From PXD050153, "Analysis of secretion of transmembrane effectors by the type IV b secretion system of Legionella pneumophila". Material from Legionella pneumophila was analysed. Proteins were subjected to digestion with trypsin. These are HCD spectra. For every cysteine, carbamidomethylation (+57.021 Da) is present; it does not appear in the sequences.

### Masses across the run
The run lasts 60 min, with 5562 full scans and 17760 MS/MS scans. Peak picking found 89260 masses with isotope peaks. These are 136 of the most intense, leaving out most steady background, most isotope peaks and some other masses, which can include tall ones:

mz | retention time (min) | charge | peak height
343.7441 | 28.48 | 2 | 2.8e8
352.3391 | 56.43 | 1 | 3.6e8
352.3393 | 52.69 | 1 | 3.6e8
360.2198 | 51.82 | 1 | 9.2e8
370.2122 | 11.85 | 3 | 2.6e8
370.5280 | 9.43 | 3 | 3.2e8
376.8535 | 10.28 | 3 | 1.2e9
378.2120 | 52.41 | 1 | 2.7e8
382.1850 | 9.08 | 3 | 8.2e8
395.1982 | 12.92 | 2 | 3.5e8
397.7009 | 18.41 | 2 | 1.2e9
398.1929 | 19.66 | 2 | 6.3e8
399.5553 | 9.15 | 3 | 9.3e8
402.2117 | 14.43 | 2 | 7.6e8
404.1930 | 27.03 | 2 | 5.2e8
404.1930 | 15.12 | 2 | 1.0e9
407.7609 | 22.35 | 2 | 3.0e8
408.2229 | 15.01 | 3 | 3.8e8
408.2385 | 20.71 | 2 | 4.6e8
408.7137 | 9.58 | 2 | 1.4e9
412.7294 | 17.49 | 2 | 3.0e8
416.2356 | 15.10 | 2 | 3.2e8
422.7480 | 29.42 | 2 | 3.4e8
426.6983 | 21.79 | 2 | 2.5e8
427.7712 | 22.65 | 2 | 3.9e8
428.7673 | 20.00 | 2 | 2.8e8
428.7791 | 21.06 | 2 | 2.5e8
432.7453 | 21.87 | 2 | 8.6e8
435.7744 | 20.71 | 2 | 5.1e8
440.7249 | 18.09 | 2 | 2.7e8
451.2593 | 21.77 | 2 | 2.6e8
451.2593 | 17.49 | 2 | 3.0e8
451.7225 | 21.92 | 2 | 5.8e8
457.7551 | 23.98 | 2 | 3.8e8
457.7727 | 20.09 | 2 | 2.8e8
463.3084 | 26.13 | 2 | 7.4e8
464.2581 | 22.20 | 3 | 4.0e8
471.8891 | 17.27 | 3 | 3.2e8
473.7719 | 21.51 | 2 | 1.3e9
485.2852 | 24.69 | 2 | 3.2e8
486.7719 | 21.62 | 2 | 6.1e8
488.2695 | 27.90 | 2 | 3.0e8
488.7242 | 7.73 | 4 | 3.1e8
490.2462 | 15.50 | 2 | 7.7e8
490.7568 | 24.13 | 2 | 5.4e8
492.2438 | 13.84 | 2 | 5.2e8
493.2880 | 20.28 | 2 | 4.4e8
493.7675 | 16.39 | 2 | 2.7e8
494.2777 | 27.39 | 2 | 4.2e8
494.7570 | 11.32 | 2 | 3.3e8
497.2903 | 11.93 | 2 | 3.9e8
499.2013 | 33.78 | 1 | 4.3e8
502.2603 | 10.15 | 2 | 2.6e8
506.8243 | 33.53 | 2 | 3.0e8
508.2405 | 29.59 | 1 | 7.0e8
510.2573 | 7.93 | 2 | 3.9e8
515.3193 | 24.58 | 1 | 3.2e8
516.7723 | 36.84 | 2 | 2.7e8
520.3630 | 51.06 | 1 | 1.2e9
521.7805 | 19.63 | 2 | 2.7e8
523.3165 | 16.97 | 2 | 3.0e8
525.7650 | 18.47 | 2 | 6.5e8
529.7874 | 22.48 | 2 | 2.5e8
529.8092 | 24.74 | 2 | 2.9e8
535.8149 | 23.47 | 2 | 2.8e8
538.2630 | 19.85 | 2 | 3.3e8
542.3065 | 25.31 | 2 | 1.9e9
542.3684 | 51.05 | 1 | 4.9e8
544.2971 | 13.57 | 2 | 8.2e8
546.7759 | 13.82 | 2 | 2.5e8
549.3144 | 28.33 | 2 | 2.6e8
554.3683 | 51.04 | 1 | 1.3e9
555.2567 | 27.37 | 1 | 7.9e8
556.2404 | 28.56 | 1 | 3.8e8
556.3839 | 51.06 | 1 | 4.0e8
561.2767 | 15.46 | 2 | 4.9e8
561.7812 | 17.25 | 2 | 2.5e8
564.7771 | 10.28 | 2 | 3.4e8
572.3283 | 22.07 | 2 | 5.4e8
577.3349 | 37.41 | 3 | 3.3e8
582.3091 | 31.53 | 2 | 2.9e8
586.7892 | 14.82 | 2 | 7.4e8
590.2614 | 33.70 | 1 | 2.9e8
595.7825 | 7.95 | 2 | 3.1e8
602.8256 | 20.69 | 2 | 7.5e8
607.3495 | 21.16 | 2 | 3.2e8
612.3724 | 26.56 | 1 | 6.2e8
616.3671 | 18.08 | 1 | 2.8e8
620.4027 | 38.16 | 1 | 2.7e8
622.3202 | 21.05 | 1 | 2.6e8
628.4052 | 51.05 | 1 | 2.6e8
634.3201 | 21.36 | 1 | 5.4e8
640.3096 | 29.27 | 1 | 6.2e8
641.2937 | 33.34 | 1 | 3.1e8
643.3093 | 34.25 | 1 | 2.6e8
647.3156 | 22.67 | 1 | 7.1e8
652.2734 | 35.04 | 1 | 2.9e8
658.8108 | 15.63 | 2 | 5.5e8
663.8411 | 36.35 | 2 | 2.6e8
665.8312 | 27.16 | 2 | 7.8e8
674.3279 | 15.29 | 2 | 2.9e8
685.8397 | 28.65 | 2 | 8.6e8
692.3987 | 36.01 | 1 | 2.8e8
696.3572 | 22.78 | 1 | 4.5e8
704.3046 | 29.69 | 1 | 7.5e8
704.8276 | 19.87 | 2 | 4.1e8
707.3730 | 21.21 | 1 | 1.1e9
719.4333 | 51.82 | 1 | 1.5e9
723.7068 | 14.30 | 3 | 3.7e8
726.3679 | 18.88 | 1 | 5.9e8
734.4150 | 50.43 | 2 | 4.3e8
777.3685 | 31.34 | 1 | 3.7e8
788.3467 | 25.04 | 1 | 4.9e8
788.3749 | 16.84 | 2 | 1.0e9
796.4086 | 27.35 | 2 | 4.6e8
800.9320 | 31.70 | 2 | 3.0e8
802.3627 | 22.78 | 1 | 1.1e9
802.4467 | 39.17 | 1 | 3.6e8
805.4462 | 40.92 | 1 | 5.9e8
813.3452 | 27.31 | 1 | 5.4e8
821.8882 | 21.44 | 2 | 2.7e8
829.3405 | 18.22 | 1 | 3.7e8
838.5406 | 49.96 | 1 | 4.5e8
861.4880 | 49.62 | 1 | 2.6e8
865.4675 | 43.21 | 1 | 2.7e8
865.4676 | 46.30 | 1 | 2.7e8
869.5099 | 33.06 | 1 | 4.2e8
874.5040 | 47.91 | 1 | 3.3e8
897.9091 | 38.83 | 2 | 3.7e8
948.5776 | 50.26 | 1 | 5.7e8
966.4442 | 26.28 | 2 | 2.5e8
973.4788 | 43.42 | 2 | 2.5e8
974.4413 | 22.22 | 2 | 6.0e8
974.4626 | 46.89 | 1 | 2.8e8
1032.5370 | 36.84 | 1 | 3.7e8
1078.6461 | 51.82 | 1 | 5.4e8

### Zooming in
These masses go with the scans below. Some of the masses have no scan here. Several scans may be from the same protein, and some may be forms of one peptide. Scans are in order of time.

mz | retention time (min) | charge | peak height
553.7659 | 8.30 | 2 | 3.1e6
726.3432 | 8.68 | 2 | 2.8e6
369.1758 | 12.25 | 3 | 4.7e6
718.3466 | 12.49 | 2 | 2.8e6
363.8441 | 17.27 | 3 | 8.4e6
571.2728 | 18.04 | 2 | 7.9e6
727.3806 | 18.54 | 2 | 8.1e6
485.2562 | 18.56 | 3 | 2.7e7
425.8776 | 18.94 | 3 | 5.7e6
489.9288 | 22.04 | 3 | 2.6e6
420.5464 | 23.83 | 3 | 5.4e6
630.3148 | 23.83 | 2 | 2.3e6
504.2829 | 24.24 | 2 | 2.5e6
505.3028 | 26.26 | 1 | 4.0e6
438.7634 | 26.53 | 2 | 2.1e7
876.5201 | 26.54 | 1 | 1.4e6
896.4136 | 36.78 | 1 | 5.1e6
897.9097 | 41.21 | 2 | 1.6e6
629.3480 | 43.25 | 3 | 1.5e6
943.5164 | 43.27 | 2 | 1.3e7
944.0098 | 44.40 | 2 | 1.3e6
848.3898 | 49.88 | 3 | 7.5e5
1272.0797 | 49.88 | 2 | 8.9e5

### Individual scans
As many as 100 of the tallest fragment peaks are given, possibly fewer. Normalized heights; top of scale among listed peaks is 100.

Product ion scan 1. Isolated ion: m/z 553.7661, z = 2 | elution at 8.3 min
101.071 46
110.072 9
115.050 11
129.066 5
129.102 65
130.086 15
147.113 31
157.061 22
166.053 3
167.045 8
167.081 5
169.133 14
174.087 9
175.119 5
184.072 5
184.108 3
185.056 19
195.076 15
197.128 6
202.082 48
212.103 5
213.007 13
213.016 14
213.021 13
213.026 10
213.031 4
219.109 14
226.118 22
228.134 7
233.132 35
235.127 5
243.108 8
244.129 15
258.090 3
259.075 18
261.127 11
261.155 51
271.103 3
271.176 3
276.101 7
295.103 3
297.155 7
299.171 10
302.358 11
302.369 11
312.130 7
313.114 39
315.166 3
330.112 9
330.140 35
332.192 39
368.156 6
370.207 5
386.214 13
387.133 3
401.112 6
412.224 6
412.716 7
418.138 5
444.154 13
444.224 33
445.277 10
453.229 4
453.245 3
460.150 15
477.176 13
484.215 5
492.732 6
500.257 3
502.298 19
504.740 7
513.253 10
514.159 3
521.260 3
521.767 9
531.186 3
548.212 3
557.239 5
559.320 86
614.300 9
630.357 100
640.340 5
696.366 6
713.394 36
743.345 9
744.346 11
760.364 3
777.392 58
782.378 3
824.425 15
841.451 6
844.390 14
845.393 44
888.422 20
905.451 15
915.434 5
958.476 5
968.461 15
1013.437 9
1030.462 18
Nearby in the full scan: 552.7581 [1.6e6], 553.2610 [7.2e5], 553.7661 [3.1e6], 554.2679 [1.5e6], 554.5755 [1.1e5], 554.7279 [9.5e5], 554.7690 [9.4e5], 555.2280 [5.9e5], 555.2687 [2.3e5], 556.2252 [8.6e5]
Rank 1: SNQM(+15.99)AGGLANK (99%)
Marked peaks: immonium Q 101.071, GG internal 115.050, AG internal 129.066, y1-H2O 129.102, y1-NH3 130.086, y1 147.113, a2 174.087, b2-H2O 184.072, b2-NH3 185.056, b2 202.082, GGL internal 228.134, NQ internal 243.108, y2-NH3 244.129, y2 261.155, QM(+15.99) internal 276.101, LAN internal 299.171, b3-H2O 312.130, b3-NH3 313.114, y3-NH3 315.166, b3 330.140, y3 332.192, y4 445.277, y9++ 453.229, b4-NH3 460.150, b4 477.176, b5-CH4SO 484.215, y5 502.298, prec-CH4SO++ 521.767, b5-NH3 531.186, b5 548.212, y6 559.320, y7 630.357, y8-CH4SO 713.394, y8-NH3 760.364, y8 777.392, b9-CH4SO 782.378, y9-CH4SO 841.451, y9-NH3 888.422, y9 905.451

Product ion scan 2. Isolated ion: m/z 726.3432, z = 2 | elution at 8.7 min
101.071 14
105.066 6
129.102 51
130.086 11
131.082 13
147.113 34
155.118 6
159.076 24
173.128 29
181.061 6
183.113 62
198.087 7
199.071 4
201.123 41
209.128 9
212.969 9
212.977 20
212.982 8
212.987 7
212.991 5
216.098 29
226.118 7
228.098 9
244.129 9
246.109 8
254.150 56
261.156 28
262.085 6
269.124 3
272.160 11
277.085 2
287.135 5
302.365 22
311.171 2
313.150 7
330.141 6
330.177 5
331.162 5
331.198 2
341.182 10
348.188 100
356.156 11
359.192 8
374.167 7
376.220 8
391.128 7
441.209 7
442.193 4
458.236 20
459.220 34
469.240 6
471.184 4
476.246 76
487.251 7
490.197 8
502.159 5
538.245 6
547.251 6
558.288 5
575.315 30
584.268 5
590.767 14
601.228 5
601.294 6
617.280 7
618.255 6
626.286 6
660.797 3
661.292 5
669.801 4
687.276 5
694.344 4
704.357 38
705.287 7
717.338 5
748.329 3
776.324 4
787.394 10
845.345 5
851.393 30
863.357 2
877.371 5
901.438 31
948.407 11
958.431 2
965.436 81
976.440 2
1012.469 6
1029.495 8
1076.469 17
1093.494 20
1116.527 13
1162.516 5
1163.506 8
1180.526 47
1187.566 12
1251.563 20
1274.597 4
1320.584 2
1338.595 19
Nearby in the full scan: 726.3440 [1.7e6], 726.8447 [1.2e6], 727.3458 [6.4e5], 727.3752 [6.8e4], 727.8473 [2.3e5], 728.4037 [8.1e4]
Rank 1: ISASQNM(+15.99)EVQSNK (99%)
Marked peaks: immonium Q 101.071, y1-H2O 129.102, y1-NH3 130.086, SA-CO internal 131.082, y1 147.113, SA internal 159.076, a2 173.128, b2-H2O 183.113, SQ-H2O internal 198.087, b2 201.123, SQ internal 216.098, SAS-H2O internal 228.098, y2-NH3 244.129, SAS internal 246.109, b3-H2O 254.150, y2 261.156, NM(+15.99) internal 262.085, ASQ-H2O internal 269.124, b3 272.160, M(+15.99)E internal 277.085, ASQ internal 287.135, SQN internal 330.141, y3-H2O 330.177, y3-NH3 331.162, a4 331.198, b4-H2O 341.182, y3 348.188, b4 359.192, SASQ internal 374.167, NM(+15.99)E internal 391.128, y4-H2O 458.236, y4-NH3 459.220, b5-H2O 469.240, y4 476.246, b5 487.251, NM(+15.99)EV internal 490.197, y9-H2O++ 538.245, y9++ 547.251, y5-NH3 558.288, y5 575.315, b6-NH3 584.268, y10++ 590.767, b6 601.294, y11-H2O++ 617.280, y11++ 626.286, y12-H2O++ 660.797, y12-NH3++ 661.292, y12++ 669.801, prec-CH4SO++ 694.344, y6 704.357, prec-H2O++ 717.338, b7 748.329, y7-CH4SO 787.394, y7 851.393, b8 877.371, y8-CH4SO 901.438, y8-NH3 948.407, b9-H2O 958.431, y8 965.436, b9 976.440, y9-CH4SO 1029.495, y9-NH3 1076.469, y9 1093.494, y10-CH4SO 1116.527, y10-H2O 1162.516, y10-NH3 1163.506, y10 1180.526, y11-CH4SO 1187.566, y11 1251.563, y12-CH4SO 1274.597, y12-H2O 1320.584, y12 1338.595

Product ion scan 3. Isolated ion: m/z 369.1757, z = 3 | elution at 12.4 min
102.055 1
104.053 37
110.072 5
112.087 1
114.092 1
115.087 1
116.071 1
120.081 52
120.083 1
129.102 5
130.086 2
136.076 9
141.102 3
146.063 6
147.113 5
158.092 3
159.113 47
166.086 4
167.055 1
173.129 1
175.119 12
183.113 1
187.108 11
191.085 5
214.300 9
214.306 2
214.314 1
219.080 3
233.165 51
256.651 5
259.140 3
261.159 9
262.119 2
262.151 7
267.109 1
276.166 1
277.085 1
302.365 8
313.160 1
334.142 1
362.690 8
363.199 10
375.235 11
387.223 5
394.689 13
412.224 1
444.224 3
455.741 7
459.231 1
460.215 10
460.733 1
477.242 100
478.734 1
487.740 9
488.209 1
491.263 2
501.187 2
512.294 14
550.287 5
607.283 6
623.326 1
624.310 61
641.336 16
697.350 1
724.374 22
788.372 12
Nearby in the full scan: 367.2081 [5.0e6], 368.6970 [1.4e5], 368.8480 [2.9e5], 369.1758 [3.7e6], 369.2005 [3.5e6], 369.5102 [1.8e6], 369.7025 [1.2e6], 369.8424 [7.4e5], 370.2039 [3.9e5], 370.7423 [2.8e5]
Rank 1: MSVM(+15.99)EHLSR (99%)
Marked peaks: immonium E 102.055, immonium M 104.053, immonium H 110.072, immonium R-NH3 112.087, y1-NH3 158.092, y1 175.119, a2 191.085, b2 219.080, y4++ 256.651, y2 262.151, SVM(+15.99) internal 334.142, y6-CH4SO++ 362.690, y3 375.235, y6++ 394.689, y7-CH4SO++ 412.224, y7++ 444.224, y8-CH4SO++ 455.741, y8-H2O++ 478.734, y8++ 487.740, y4 512.294, y5-H2O 623.326, y5-NH3 624.310, y5 641.336, y6-CH4SO 724.374, y6 788.372

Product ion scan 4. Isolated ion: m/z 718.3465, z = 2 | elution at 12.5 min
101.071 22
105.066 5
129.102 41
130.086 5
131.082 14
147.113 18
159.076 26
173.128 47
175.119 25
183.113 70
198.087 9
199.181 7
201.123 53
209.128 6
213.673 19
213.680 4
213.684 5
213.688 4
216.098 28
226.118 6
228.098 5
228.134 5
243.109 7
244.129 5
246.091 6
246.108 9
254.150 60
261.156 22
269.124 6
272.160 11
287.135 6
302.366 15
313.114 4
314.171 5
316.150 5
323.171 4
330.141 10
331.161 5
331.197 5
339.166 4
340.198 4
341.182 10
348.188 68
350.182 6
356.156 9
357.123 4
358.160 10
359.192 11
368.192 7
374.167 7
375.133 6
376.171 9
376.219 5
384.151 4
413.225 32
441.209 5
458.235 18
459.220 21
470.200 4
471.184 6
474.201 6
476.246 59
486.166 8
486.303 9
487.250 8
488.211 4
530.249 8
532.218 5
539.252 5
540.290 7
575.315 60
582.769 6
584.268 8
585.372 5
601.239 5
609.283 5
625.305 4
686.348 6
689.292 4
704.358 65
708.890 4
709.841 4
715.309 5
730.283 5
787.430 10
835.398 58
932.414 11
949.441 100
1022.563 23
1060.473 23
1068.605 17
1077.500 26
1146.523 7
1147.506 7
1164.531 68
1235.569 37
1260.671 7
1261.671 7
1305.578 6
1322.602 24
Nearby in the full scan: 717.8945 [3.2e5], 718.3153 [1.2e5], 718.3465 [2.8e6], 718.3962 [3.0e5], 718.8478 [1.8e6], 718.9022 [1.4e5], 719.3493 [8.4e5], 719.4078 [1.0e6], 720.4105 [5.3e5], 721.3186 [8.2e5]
Relative to scan 2, this peptide measures about 15.99 Da lighter. The peaks in common include that scan's b4, b5, y1, y2, y3, y4, y5 and y6. Shifted by that mass, divided by the ion's charge: scan 2's y7 to 835.398, y8 to 949.441, y9 to 1077.500, y9++ to 539.252, y10 to 1164.531.
Rank 1: ISASQNMEVQSNK (99%)
Marked peaks: immonium Q 101.071, y1-H2O 129.102, y1-NH3 130.086, SA-CO internal 131.082, y1 147.113, SA internal 159.076, a2 173.128, b2-H2O 183.113, SQ-H2O internal 198.087, b2 201.123, SQ internal 216.098, SAS-H2O internal 228.098, VQ internal 228.134, QN internal 243.109, y2-NH3 244.129, NM internal 246.091, SAS internal 246.108, b3-H2O 254.150, y2 261.156, ASQ-H2O internal 269.124, b3 272.160, ASQ internal 287.135, SQN internal 330.141, y3-NH3 331.161, a4 331.197, b4-H2O 341.182, y3 348.188, NME-H2O internal 357.123, b4 359.192, SASQ internal 374.167, NME internal 375.133, y4-H2O 458.235, y4-NH3 459.220, NMEV internal 474.201, y4 476.246, b5 487.250, y9-H2O++ 530.249, y9++ 539.252, y5 575.315, y10++ 582.769, b6-NH3 584.268, y11-H2O++ 609.283, y6-H2O 686.348, y6 704.358, b7-NH3 715.309, y7 835.398, y8-NH3 932.414, y8 949.441, y9-NH3 1060.473, y9 1077.500, y10-H2O 1146.523, y10-NH3 1147.506, y10 1164.531, y11 1235.569, y12-NH3 1305.578, y12 1322.602

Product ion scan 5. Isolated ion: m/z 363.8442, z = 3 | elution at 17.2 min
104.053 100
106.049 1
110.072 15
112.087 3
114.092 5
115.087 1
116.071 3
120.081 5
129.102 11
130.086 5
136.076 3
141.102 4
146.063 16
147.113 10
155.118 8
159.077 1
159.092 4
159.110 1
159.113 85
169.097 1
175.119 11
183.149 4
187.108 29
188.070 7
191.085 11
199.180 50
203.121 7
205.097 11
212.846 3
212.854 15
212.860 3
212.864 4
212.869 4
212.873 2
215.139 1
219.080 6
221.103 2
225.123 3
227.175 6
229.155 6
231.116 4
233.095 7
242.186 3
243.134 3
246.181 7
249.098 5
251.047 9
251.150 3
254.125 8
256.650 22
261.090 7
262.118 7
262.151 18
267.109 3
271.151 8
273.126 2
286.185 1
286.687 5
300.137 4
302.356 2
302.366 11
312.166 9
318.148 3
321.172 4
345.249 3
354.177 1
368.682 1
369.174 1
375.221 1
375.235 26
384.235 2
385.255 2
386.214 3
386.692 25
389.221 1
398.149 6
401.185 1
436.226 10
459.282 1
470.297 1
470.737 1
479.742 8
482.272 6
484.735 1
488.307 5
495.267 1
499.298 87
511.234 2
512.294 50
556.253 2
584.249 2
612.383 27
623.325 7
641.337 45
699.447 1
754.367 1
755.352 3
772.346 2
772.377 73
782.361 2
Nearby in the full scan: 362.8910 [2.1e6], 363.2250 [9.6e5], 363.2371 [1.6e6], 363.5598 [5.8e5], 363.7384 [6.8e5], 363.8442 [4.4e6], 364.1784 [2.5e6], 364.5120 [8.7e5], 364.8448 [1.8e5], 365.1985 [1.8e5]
Against scan 3, the neutral mass is about 15.99 Da lighter. Recurring here: that scan's b2, y1, y2, y3, y4, y4++ and y5. Moved by the same mass, divided by the ion's charge: scan 3's y6 to 772.377, y6++ to 386.692, y7++ to 436.226, y8++ to 479.742.
Rank 1: MSVMEHLSR (99%)
Marked peaks: immonium M 104.053, immonium H 110.072, immonium R-NH3 112.087, SV-CO internal 159.113, SV-H2O internal 169.097, y1 175.119, SV internal 187.108, a2 191.085, VM-CO internal 203.121, b2 219.080, VM internal 231.116, ME-CO internal 233.095, EH-H2O internal 249.098, HL internal 251.150, y4++ 256.650, ME internal 261.090, y2 262.151, EH internal 267.109, b3-H2O 300.137, y5-H2O++ 312.166, b3 318.148, y5++ 321.172, y3 375.235, y6++ 386.692, MEH internal 398.149, y7++ 436.226, y8-H2O++ 470.737, y8++ 479.742, y4-NH3 495.267, MEHL internal 511.234, y4 512.294, y5-H2O 623.325, y5 641.337, y6-H2O 754.367, y6-NH3 755.352, y6 772.377

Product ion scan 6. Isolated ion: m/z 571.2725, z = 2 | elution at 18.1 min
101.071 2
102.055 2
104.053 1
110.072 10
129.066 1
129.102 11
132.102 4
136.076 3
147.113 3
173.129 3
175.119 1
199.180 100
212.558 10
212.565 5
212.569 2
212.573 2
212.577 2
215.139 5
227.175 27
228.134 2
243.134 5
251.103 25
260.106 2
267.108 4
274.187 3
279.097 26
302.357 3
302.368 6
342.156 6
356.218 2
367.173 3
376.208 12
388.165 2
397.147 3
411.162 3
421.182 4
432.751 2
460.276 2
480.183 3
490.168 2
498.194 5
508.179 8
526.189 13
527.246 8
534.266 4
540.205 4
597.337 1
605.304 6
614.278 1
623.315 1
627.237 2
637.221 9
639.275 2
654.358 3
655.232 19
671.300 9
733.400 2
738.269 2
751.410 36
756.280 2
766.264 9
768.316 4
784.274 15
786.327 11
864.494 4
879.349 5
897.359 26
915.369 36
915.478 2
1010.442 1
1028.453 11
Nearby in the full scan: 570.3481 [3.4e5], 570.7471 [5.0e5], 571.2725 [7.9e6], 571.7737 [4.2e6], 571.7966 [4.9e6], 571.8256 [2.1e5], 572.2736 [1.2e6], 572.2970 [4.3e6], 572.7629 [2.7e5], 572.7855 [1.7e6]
Rank 1: IIEDGSHEEL (99%)
Marked peaks: immonium E 102.055, immonium H 110.072, y1 132.102, a2 199.180, b2 227.175, y2-H2O 243.134, HE internal 267.108, b3 356.218, DGSH internal 397.147, GSHE internal 411.162, y4 527.246, y5 614.278, y6 671.300, y7-H2O 768.316, y7 786.327, y8-H2O 897.359, y8 915.369, b9 1010.442, y9 1028.453

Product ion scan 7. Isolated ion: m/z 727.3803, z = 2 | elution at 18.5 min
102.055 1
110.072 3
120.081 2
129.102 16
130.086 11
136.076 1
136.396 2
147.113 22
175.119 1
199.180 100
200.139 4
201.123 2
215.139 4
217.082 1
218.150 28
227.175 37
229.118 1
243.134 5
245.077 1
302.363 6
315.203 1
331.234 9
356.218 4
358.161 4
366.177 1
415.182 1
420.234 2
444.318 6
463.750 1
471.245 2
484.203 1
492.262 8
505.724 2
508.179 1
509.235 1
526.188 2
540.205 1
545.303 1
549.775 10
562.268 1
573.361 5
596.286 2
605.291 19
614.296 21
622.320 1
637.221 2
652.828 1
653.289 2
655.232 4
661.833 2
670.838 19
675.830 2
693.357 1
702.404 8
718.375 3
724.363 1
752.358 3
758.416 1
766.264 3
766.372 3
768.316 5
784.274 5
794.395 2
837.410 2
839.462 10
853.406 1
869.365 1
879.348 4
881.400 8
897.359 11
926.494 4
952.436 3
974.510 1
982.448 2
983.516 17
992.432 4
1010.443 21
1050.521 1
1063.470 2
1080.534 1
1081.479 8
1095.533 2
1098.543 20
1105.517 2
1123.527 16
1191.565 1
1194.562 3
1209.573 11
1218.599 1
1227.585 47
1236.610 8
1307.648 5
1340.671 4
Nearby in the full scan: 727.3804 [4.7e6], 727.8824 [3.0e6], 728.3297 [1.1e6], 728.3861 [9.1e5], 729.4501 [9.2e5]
Compared with scan 6, this peptide measures about 312.22 Da heavier. Shared peaks include scan 6's b2, b3 and b9. Moved by the same mass: scan 6's y1 to 444.318 (y4 here), y4 to 839.462 (y7 here), y5 to 926.494 (y8 here), y6 to 983.516 (y9 here), y7 to 1098.543 (y10 here).
Rank 1: IIEDGSHEELLAK (99%)
Marked peaks: immonium E 102.055, immonium H 110.072, y1-H2O 129.102, y1-NH3 130.086, y1 147.113, a2 199.180, y2-H2O 200.139, y2-NH3 201.123, IE-CO internal 215.139, ED-CO internal 217.082, y2 218.150, b2 227.175, IE internal 243.134, ED internal 245.077, y3 331.234, b3 356.218, IED internal 358.161, IEDG internal 415.182, y7++ 420.234, y4 444.318, y8++ 463.750, b4 471.245, y9++ 492.262, b9++ 505.724, HEEL internal 509.235, y10++ 549.775, b10++ 562.268, y5 573.361, y11-H2O++ 605.291, y11++ 614.296, y12-H2O++ 661.833, y12++ 670.838, y6 702.404, prec-H2O++ 718.375, a7 724.363, b7 752.358, y7 839.462, a8 853.406, b8 881.400, y8 926.494, a9 982.448, y9 983.516, b9-H2O 992.432, b9 1010.443, y10-H2O 1080.534, a10 1095.533, y10 1098.543, b10-H2O 1105.517, b10 1123.527, y11-H2O 1209.573, b11-H2O 1218.599, y11 1227.585, b11 1236.610, b12 1307.648, y12 1340.671

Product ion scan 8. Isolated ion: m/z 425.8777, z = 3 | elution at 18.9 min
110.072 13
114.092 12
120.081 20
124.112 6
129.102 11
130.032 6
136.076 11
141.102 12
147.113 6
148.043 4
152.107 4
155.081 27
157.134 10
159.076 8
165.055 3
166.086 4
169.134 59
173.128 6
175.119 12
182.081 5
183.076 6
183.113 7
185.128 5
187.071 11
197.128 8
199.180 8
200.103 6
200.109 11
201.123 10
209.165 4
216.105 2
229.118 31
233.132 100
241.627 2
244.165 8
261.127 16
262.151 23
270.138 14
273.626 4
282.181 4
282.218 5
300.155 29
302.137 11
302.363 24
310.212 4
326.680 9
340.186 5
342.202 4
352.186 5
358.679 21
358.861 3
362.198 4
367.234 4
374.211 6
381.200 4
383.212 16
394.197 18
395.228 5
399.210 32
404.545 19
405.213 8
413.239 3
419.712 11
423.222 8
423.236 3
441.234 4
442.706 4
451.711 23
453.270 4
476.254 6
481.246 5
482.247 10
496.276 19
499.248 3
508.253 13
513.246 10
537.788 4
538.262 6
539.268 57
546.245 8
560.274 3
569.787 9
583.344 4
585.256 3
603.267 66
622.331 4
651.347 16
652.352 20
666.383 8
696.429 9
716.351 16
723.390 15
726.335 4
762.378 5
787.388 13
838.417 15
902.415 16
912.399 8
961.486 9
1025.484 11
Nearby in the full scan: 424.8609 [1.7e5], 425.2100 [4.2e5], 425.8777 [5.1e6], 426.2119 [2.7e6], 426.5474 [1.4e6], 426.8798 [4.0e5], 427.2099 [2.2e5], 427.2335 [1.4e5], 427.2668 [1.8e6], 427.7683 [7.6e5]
Rank 1: M(+15.99)IIDALGM(+15.99)HSR (99%)
Marked peaks: immonium H 110.072, y1 175.119, b2-CH4SO 197.128, y3++ 200.109, a2 233.132, y4-CH4SO++ 241.627, b2 261.127, y2 262.151, y5-CH4SO++ 270.138, y4++ 273.626, IDA internal 300.155, y5++ 302.137, b3-CH4SO 310.212, y6-CH4SO++ 326.680, IID internal 342.202, y6++ 358.679, y7-CH4SO++ 362.198, b3 374.211, y3-H2O 381.200, y7++ 394.197, y3 399.210, prec-CH4SO+++ 404.545, IIDA internal 413.239, y8-CH4SO++ 419.712, y8-H2O++ 442.706, y8++ 451.711, y9-CH4SO++ 476.254, y4-CH4SO 482.247, b5-CH4SO 496.276, y9-H2O++ 499.248, y9++ 508.253, y5-CH4SO 539.268, y4 546.245, b5 560.274, y5-H2O 585.256, y5 603.267, y6-CH4SO 652.352, b7-CH4SO 666.383, y6 716.351, y7-CH4SO 723.390, y7 787.388, y8-CH4SO 838.417, y8 902.415

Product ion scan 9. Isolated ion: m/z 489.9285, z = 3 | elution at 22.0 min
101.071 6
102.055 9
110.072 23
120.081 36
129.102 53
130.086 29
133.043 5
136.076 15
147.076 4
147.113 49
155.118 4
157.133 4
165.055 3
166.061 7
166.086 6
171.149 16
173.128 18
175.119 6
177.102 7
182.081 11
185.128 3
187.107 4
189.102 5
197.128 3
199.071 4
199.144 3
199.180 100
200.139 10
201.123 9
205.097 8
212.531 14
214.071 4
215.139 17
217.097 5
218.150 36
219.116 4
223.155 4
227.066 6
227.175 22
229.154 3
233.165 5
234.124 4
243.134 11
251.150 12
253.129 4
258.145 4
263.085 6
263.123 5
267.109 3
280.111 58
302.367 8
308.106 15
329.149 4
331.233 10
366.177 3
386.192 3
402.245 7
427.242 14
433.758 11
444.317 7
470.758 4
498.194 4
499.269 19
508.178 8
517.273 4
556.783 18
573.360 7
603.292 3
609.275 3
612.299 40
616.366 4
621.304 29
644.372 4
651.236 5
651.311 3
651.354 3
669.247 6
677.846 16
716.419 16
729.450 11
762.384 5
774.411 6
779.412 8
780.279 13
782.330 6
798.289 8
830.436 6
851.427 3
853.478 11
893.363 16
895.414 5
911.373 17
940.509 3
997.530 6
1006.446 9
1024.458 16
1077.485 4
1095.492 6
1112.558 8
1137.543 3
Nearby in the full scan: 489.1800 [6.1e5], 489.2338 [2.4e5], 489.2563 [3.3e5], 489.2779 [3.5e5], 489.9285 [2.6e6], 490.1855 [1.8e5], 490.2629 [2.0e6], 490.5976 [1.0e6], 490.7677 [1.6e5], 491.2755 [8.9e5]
Compared with scan 7, the neutral mass is about 14.02 Da heavier. Recurring here: that scan's b2, y1, y2, y3, y4 and y5. Moved by the same mass: scan 7's b8 to 895.414, b9 to 1024.458, b10 to 1137.543, y6 to 716.419, y7 to 853.478.
Rank 1: IIEDGSHE(+14.02)ELLAK (90%)
Marked peaks: immonium E 102.055, immonium H 110.072, y1-H2O 129.102, y1-NH3 130.086, y1 147.113, LA-CO internal 157.133, LA internal 185.128, a2 199.180, y2-H2O 200.139, y2-NH3 201.123, IE-CO internal 215.139, y2 218.150, b2 227.175, IE internal 243.134, y3 331.233, E(+14.02)EL internal 386.192, y7++ 427.242, y4 444.317, y8++ 470.758, y9++ 499.269, y10++ 556.783, y5 573.360, y11-H2O++ 612.299, y11++ 621.304, y12++ 677.846, y6 716.419, y7 853.478, b8 895.414, y8 940.509, y9 997.530, b9-H2O 1006.446, b9 1024.458, y10 1112.558, b10 1137.543

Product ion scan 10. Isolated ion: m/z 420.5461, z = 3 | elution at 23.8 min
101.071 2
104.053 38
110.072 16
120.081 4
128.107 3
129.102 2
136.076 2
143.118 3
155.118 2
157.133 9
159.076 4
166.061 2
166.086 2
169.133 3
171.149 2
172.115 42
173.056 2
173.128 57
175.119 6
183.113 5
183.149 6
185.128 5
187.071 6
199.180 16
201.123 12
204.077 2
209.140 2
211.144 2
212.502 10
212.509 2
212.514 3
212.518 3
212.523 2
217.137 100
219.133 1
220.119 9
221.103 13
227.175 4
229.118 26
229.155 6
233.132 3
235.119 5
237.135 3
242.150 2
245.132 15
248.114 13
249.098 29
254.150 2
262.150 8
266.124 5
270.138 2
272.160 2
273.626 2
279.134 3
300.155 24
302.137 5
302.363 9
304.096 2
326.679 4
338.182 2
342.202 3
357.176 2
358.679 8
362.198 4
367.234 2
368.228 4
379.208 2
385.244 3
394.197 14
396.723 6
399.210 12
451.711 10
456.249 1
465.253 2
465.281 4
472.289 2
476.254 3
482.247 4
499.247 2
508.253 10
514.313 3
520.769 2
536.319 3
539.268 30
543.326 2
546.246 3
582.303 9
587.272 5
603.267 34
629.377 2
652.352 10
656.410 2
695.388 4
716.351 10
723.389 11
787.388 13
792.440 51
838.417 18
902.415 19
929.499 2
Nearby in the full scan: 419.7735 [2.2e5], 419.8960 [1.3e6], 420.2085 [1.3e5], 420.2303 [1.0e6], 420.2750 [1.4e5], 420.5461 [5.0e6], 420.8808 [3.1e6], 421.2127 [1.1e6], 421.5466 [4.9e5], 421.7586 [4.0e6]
Relative to scan 8, this peptide measures about 15.99 Da lighter. Shared peaks include scan 8's y5++, y6, y6++, y7, y7++, y8, y8++ and y9++. Shifted by that mass: scan 8's b2 to 245.132.
Rank 1: MIIDALGM(+15.99)HSR (99%)
Marked peaks: immonium M 104.053, immonium H 110.072, y1 175.119, a2 217.137, ALG internal 242.150, b2 245.132, y2 262.150, y5-CH4SO++ 270.138, y4++ 273.626, IDA internal 300.155, y5++ 302.137, y6-CH4SO++ 326.679, IID internal 342.202, DALG internal 357.176, y6++ 358.679, y7-CH4SO++ 362.198, y7++ 394.197, y3 399.210, y8++ 451.711, y9-CH4SO++ 476.254, y4-CH4SO 482.247, y9-H2O++ 499.247, y9++ 508.253, y5-CH4SO 539.268, y4 546.246, y5 603.267, y6-CH4SO 652.352, y6 716.351, y7-CH4SO 723.389, y7 787.388, y8-CH4SO 838.417, y8 902.415

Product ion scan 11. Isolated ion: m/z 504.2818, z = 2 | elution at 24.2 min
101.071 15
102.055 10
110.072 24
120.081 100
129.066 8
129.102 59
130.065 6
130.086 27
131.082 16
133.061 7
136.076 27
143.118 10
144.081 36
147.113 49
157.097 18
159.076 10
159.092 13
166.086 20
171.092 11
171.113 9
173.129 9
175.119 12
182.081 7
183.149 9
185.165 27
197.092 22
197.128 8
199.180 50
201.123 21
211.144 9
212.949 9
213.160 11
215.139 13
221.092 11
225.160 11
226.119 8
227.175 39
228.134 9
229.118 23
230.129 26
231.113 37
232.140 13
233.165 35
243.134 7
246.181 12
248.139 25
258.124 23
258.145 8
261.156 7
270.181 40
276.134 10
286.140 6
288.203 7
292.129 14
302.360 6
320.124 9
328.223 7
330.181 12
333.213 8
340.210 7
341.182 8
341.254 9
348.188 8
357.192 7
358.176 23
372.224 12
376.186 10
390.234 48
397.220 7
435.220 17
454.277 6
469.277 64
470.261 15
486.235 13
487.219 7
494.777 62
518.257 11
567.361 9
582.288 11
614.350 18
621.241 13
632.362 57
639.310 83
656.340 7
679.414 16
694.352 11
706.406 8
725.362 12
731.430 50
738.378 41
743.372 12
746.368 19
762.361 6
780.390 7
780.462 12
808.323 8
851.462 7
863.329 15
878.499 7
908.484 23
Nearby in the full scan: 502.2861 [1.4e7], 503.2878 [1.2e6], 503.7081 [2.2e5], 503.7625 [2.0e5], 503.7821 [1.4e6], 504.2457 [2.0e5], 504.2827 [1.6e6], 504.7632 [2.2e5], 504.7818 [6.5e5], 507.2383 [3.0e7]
Rank 1: VGLVGFSGSGK (99%)
Marked peaks: immonium F 120.081, a2 129.102, y1-NH3 130.086, y1 147.113, b2 157.097, b3 270.181, GFS internal 292.129, y4-H2O 330.181, y4 348.188, y5 435.220, y6 582.288, y7 639.310, y8 738.378, y9 851.462, y10 908.484

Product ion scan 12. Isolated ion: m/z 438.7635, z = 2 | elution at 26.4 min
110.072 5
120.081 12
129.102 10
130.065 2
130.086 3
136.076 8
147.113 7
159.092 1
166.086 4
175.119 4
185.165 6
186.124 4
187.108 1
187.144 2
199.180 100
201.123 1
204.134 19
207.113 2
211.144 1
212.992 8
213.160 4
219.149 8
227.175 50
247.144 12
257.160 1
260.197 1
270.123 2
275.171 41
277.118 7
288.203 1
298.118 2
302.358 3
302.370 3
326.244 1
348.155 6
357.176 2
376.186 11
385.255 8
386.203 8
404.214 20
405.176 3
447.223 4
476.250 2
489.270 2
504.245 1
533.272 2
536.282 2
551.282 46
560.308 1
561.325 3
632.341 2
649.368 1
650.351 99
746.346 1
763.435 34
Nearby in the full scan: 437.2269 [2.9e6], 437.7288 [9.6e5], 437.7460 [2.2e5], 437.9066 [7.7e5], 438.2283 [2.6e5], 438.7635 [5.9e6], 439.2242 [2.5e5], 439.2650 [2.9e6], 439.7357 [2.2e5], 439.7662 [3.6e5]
Rank 1: ILVFEAGK (99%)
Marked peaks: immonium F 120.081, y1-H2O 129.102, y1-NH3 130.086, y1 147.113, LV-CO internal 185.165, y2-H2O 186.124, y2-NH3 187.108, a2 199.180, y2 204.134, LV internal 213.160, VF-CO internal 219.149, b2 227.175, VF internal 247.144, y3-H2O 257.160, y3 275.171, FE internal 277.118, b3 326.244, FEA internal 348.155, VFE internal 376.186, y4-H2O 386.203, y4 404.214, FEAG internal 405.176, VFEA internal 447.223, LVFE internal 489.270, y5-H2O 533.272, y5 551.282, y6-H2O 632.341, y6 650.351, y7 763.435

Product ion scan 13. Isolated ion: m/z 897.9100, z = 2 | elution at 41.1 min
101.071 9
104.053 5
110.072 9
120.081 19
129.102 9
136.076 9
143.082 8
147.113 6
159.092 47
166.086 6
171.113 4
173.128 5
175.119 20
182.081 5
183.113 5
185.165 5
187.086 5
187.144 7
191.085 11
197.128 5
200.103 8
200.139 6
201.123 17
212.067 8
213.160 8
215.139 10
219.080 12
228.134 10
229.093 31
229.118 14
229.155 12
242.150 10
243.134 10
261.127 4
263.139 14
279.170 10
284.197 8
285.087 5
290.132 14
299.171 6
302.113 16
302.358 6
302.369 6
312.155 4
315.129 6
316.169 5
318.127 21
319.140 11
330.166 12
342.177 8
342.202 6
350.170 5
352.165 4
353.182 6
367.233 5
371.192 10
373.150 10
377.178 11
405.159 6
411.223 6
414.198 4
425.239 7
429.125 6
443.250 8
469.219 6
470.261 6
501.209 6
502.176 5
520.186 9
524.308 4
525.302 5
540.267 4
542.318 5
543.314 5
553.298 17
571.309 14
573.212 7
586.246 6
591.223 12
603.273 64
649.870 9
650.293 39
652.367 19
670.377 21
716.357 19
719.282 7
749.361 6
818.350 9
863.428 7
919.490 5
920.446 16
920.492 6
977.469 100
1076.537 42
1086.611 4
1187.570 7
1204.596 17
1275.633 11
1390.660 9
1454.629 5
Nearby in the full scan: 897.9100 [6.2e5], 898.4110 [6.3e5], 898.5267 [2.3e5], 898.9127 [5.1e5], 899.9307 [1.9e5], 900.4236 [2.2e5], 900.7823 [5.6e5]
Rank 1: SMWDAQVGGFLPESDR (99%)
Marked peaks: immonium Q 101.071, immonium M 104.053, immonium F 120.081, immonium W 159.092, y1 175.119, a2 191.085, AQ internal 200.103, QV-CO internal 200.139, b2 219.080, QV internal 228.134, MW-CO internal 290.132, AQV internal 299.171, WD internal 302.113, DAQ internal 315.129, MW internal 318.127, QVGG internal 342.177, WDA internal 373.150, y3 377.178, b3 405.159, DAQV internal 414.198, WDAQ internal 501.209, b4-H2O 502.176, b4 520.186, b5-H2O 573.212, y5-NH3 586.246, b5 591.223, y5 603.273, y6 716.357, b6 719.282, b7 818.350, y7 863.428, y8 920.446, y9 977.469, y10 1076.537, y11-NH3 1187.570, y11 1204.596, y12 1275.633, y13 1390.660

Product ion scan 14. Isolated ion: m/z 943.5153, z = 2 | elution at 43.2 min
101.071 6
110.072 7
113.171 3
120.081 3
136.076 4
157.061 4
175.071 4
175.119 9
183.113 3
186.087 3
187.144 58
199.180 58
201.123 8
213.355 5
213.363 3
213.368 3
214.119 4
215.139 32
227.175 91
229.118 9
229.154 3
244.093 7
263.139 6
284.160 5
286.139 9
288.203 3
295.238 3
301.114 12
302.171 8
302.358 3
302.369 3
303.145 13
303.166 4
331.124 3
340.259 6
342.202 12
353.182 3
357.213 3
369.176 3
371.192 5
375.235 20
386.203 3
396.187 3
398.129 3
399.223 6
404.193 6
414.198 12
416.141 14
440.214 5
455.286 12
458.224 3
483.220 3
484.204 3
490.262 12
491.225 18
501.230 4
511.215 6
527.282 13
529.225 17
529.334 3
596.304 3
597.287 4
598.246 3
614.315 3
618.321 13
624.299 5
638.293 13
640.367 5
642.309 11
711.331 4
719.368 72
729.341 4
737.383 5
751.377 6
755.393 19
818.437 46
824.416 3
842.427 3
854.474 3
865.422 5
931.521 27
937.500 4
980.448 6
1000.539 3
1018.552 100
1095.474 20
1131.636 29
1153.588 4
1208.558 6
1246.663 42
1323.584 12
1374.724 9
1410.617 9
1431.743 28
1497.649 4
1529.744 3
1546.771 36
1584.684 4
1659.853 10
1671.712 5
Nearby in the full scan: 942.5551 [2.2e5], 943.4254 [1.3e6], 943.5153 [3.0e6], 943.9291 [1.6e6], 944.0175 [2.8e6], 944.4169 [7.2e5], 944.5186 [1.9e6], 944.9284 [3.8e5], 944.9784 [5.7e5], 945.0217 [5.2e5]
Rank 1: ILIDGQDISLVTQDSLR (99%)
Marked peaks: immonium Q 101.071, y1 175.119, IS-H2O internal 183.113, GQ internal 186.087, a2 199.180, IS internal 201.123, b2 227.175, ID internal 229.118, QD internal 244.093, IDG internal 286.139, y2 288.203, DGQ internal 301.114, QDS internal 331.124, b3 340.259, LID internal 342.202, y3 375.235, LIDG internal 399.223, IDGQ internal 414.198, DGQD internal 416.141, b4 455.286, y4 490.262, y5 618.321, b6 640.367, y6 719.368, b7-H2O 737.383, b7 755.393, y7 818.437, y8 931.521, b9-H2O 937.500, y9-H2O 1000.539, y9 1018.552, y10 1131.636, y11 1246.663, y12 1374.724, y13 1431.743, y14-NH3 1529.744, y14 1546.771, y15 1659.853

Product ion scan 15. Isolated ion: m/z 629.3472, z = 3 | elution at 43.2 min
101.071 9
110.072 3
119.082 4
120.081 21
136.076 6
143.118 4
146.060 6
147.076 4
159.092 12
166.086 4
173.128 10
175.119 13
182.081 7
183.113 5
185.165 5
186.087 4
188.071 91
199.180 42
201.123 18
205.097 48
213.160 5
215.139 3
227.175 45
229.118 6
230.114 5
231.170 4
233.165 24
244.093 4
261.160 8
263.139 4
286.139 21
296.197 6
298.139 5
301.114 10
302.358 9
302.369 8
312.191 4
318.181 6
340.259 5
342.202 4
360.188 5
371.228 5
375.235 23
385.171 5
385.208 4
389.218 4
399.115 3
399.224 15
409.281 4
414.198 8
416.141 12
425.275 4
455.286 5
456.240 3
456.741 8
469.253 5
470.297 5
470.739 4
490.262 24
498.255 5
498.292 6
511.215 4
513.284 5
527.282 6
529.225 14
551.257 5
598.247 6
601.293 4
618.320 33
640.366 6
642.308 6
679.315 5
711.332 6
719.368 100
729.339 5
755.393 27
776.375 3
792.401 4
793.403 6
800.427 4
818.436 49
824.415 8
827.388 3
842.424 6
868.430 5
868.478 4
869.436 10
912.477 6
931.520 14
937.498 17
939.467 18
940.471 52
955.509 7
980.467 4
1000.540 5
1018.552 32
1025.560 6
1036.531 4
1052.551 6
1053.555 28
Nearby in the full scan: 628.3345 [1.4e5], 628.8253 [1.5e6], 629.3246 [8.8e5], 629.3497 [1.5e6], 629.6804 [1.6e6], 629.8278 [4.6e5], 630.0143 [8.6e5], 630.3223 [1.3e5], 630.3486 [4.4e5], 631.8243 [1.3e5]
The same neutral mass as scan 14, at another charge and at about the same time. The peaks in common include scan 14's y1, y3, y4, y5, y6, y7, y8 and y9.
Rank 1: ILIDGQDISLVTQDSLR (99%)
Marked peaks: immonium Q 101.071, y1 175.119, a2 199.180, b2 227.175, IDG internal 286.139, DGQ internal 301.114, b3 340.259, LID internal 342.202, y6++ 360.188, y3 375.235, LIDG internal 399.224, IDGQ internal 414.198, DGQD internal 416.141, b4 455.286, y4 490.262, y5-NH3 601.293, y5 618.320, b6 640.366, y6 719.368, b7 755.393, y7-H2O 800.427, y7 818.436, b8 868.478, y8 931.520, b9-H2O 937.498, b9 955.509, y9-H2O 1000.540, y9 1018.552

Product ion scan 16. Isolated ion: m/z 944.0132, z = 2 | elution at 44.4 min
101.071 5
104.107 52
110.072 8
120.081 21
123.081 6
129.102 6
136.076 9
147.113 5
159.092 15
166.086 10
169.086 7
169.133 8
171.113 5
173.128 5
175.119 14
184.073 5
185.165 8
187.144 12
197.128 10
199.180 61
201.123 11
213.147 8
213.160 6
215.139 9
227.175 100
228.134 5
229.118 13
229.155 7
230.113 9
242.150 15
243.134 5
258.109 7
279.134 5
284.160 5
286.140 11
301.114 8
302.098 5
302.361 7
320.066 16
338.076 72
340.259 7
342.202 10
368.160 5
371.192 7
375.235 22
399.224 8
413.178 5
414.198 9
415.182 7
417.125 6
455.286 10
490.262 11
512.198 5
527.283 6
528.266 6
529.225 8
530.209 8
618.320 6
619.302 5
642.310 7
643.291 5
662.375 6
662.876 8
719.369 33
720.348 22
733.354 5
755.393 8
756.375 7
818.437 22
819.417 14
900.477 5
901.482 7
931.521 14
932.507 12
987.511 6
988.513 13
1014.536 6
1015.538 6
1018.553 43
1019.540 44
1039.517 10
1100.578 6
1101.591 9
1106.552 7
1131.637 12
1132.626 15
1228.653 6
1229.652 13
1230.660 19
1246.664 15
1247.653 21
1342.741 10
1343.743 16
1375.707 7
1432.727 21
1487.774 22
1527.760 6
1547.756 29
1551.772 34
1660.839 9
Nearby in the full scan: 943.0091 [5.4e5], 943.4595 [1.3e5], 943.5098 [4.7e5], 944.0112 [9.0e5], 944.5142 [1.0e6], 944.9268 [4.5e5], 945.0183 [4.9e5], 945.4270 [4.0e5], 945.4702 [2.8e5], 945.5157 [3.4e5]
Compared with scan 15, this peptide measures about 0.99 Da heavier. Shared peaks include that scan's y1, y3, y4, y5, y6, y7, y8 and y9. Moved by the same mass: scan 15's b7 to 756.375.
Rank 1: ILIDGQ(+0.98)DISLVTQDSLR (85%) / anything else (15%)
Marked peaks: immonium Q 101.071, y1 175.119, a2 199.180, b2 227.175, IDG internal 286.140, DGQ(+0.98) internal 302.098, b3 340.259, LID internal 342.202, y3 375.235, LIDG internal 399.224, IDGQ(+0.98) internal 415.182, DGQ(+0.98)D internal 417.125, b4 455.286, y4 490.262, y5 618.320, y6 719.369, b7 756.375, y7 818.437, y8 931.521, y9 1018.553, y10 1131.637, y11-H2O 1228.653, y11 1246.664, y12 1375.707, y13 1432.727, y14 1547.756, y15 1660.839

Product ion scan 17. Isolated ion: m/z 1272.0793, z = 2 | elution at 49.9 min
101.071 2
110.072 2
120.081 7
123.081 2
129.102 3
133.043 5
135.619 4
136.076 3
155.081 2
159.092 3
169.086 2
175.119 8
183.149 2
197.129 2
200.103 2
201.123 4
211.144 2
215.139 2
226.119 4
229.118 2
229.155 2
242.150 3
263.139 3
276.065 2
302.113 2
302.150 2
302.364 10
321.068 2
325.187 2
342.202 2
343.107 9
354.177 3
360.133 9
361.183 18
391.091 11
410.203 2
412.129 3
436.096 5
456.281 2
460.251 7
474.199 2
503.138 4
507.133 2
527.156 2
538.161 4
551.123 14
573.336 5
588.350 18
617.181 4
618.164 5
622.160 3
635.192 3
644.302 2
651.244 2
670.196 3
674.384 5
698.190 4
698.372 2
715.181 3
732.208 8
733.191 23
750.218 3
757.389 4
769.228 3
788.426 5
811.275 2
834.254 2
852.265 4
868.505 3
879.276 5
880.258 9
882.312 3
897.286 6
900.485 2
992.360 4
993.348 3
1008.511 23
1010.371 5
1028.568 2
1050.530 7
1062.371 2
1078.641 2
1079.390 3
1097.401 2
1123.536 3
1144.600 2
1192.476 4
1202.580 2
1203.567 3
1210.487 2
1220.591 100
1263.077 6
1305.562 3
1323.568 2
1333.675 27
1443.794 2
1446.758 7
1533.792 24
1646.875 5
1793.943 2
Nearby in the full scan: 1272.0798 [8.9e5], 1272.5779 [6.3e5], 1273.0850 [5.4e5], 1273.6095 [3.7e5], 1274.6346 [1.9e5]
Rank 1: QACCDDFISLLPDGYNTLVGER (99%)
Marked peaks: a1 101.071, immonium F 120.081, immonium C(cam) 133.043, immonium Y 136.076, y1 175.119, LP-CO internal 183.149, TL-H2O internal 197.129, b2 200.103, IS internal 201.123, LP internal 211.144, TL internal 215.139, CD internal 276.065, CC internal 321.068, b3-NH3 343.107, b3 360.133, y3 361.183, CDD internal 391.091, CCD internal 436.096, y4 460.251, b4-NH3 503.138, ACCD internal 507.133, CDDF internal 538.161, CCDD internal 551.123, y5 573.336, b5-H2O 617.181, b5-NH3 618.164, b5 635.192, y6 674.384, b6-H2O 732.208, b6-NH3 733.191, b6 750.218, y7 788.426, b7-H2O 879.276, b7-NH3 880.258, b7 897.286, b8-H2O 992.360, b8-NH3 993.348, y9 1008.511, b8 1010.371, b9-H2O 1079.390, b9 1097.401, y10 1123.536, b10-H2O 1192.476, y11-H2O 1202.580, y11-NH3 1203.567, b10 1210.487, y11 1220.591, prec-H2O++ 1263.077, b11-H2O 1305.562, b11 1323.568, y12 1333.675, y13 1446.758, y14 1533.792, y15 1646.875, y16 1793.943

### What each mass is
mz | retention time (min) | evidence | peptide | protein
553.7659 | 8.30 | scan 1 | SNQM(+15.99)AGGLANK | ABC transporter ATP-binding protein (A0AAN5T0K1)
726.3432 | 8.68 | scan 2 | ISASQNM(+15.99)EVQSNK | ABC transporter ATP-binding protein (A0AAN5T0K1)
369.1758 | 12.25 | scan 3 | MSVM(+15.99)EHLSR | ABC transporter ATP-binding protein (A0AAN5T0K1)
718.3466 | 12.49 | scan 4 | ISASQNMEVQSNK | ABC transporter ATP-binding protein (A0AAN5T0K1)
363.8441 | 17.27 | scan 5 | MSVMEHLSR | ABC transporter ATP-binding protein (A0AAN5T0K1)
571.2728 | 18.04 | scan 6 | IIEDGSHEEL | ABC transporter ATP-binding protein (A0AAN5T0K1)
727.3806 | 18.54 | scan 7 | IIEDGSHEELLAK | ABC transporter ATP-binding protein (A0AAN5T0K1)
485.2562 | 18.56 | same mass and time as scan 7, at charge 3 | IIEDGSHEELLAK | ABC transporter ATP-binding protein (A0AAN5T0K1)
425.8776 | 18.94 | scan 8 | M(+15.99)IIDALGM(+15.99)HSR | ABC transporter ATP-binding protein (A0AAN5T0K1)
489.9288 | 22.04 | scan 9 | IIEDGSHE(+14.02)ELLAK | ABC transporter ATP-binding protein (A0AAN5T0K1)
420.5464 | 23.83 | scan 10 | MIIDALGM(+15.99)HSR | ABC transporter ATP-binding protein (A0AAN5T0K1)
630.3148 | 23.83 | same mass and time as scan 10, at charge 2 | MIIDALGM(+15.99)HSR | ABC transporter ATP-binding protein (A0AAN5T0K1)
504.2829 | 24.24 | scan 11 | VGLVGFSGSGK | ABC transporter ATP-binding protein (A0AAN5T0K1)
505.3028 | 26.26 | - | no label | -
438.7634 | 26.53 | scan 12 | ILVFEAGK | ABC transporter ATP-binding protein (A0AAN5T0K1)
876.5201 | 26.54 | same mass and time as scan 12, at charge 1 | ILVFEAGK | ABC transporter ATP-binding protein (A0AAN5T0K1)
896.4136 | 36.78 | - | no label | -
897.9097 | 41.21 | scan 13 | SMWDAQVGGFLPESDR | ABC transporter ATP-binding protein (A0AAN5T0K1)
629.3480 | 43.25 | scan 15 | ILIDGQDISLVTQDSLR | ABC transporter ATP-binding protein (A0AAN5T0K1)
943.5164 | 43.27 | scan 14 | ILIDGQDISLVTQDSLR | ABC transporter ATP-binding protein (A0AAN5T0K1)
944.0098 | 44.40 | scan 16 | ILIDGQ(+0.98)DISLVTQDSLR | ABC transporter ATP-binding protein (A0AAN5T0K1)
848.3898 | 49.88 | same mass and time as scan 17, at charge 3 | QACCDDFISLLPDGYNTLVGER | ABC transporter ATP-binding protein (A0AAN5T0K1)
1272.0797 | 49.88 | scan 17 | QACCDDFISLLPDGYNTLVGER | ABC transporter ATP-binding protein (A0AAN5T0K1)

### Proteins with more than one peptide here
- Scans 1, 2, 3, 4, 5, 6, 7, 8, 9, 10, 11, 12, 13, 14, 15, 16 and 17: 11 peptides of ABC transporter ATP-binding protein (JBJ86_02285, A0AAN5T0K1). These scans cover residues 58-68, 114-122, 129-139, 242-254, 385-395, 413-429, 468-489, 560-580 and 586-601 of its 608 residues.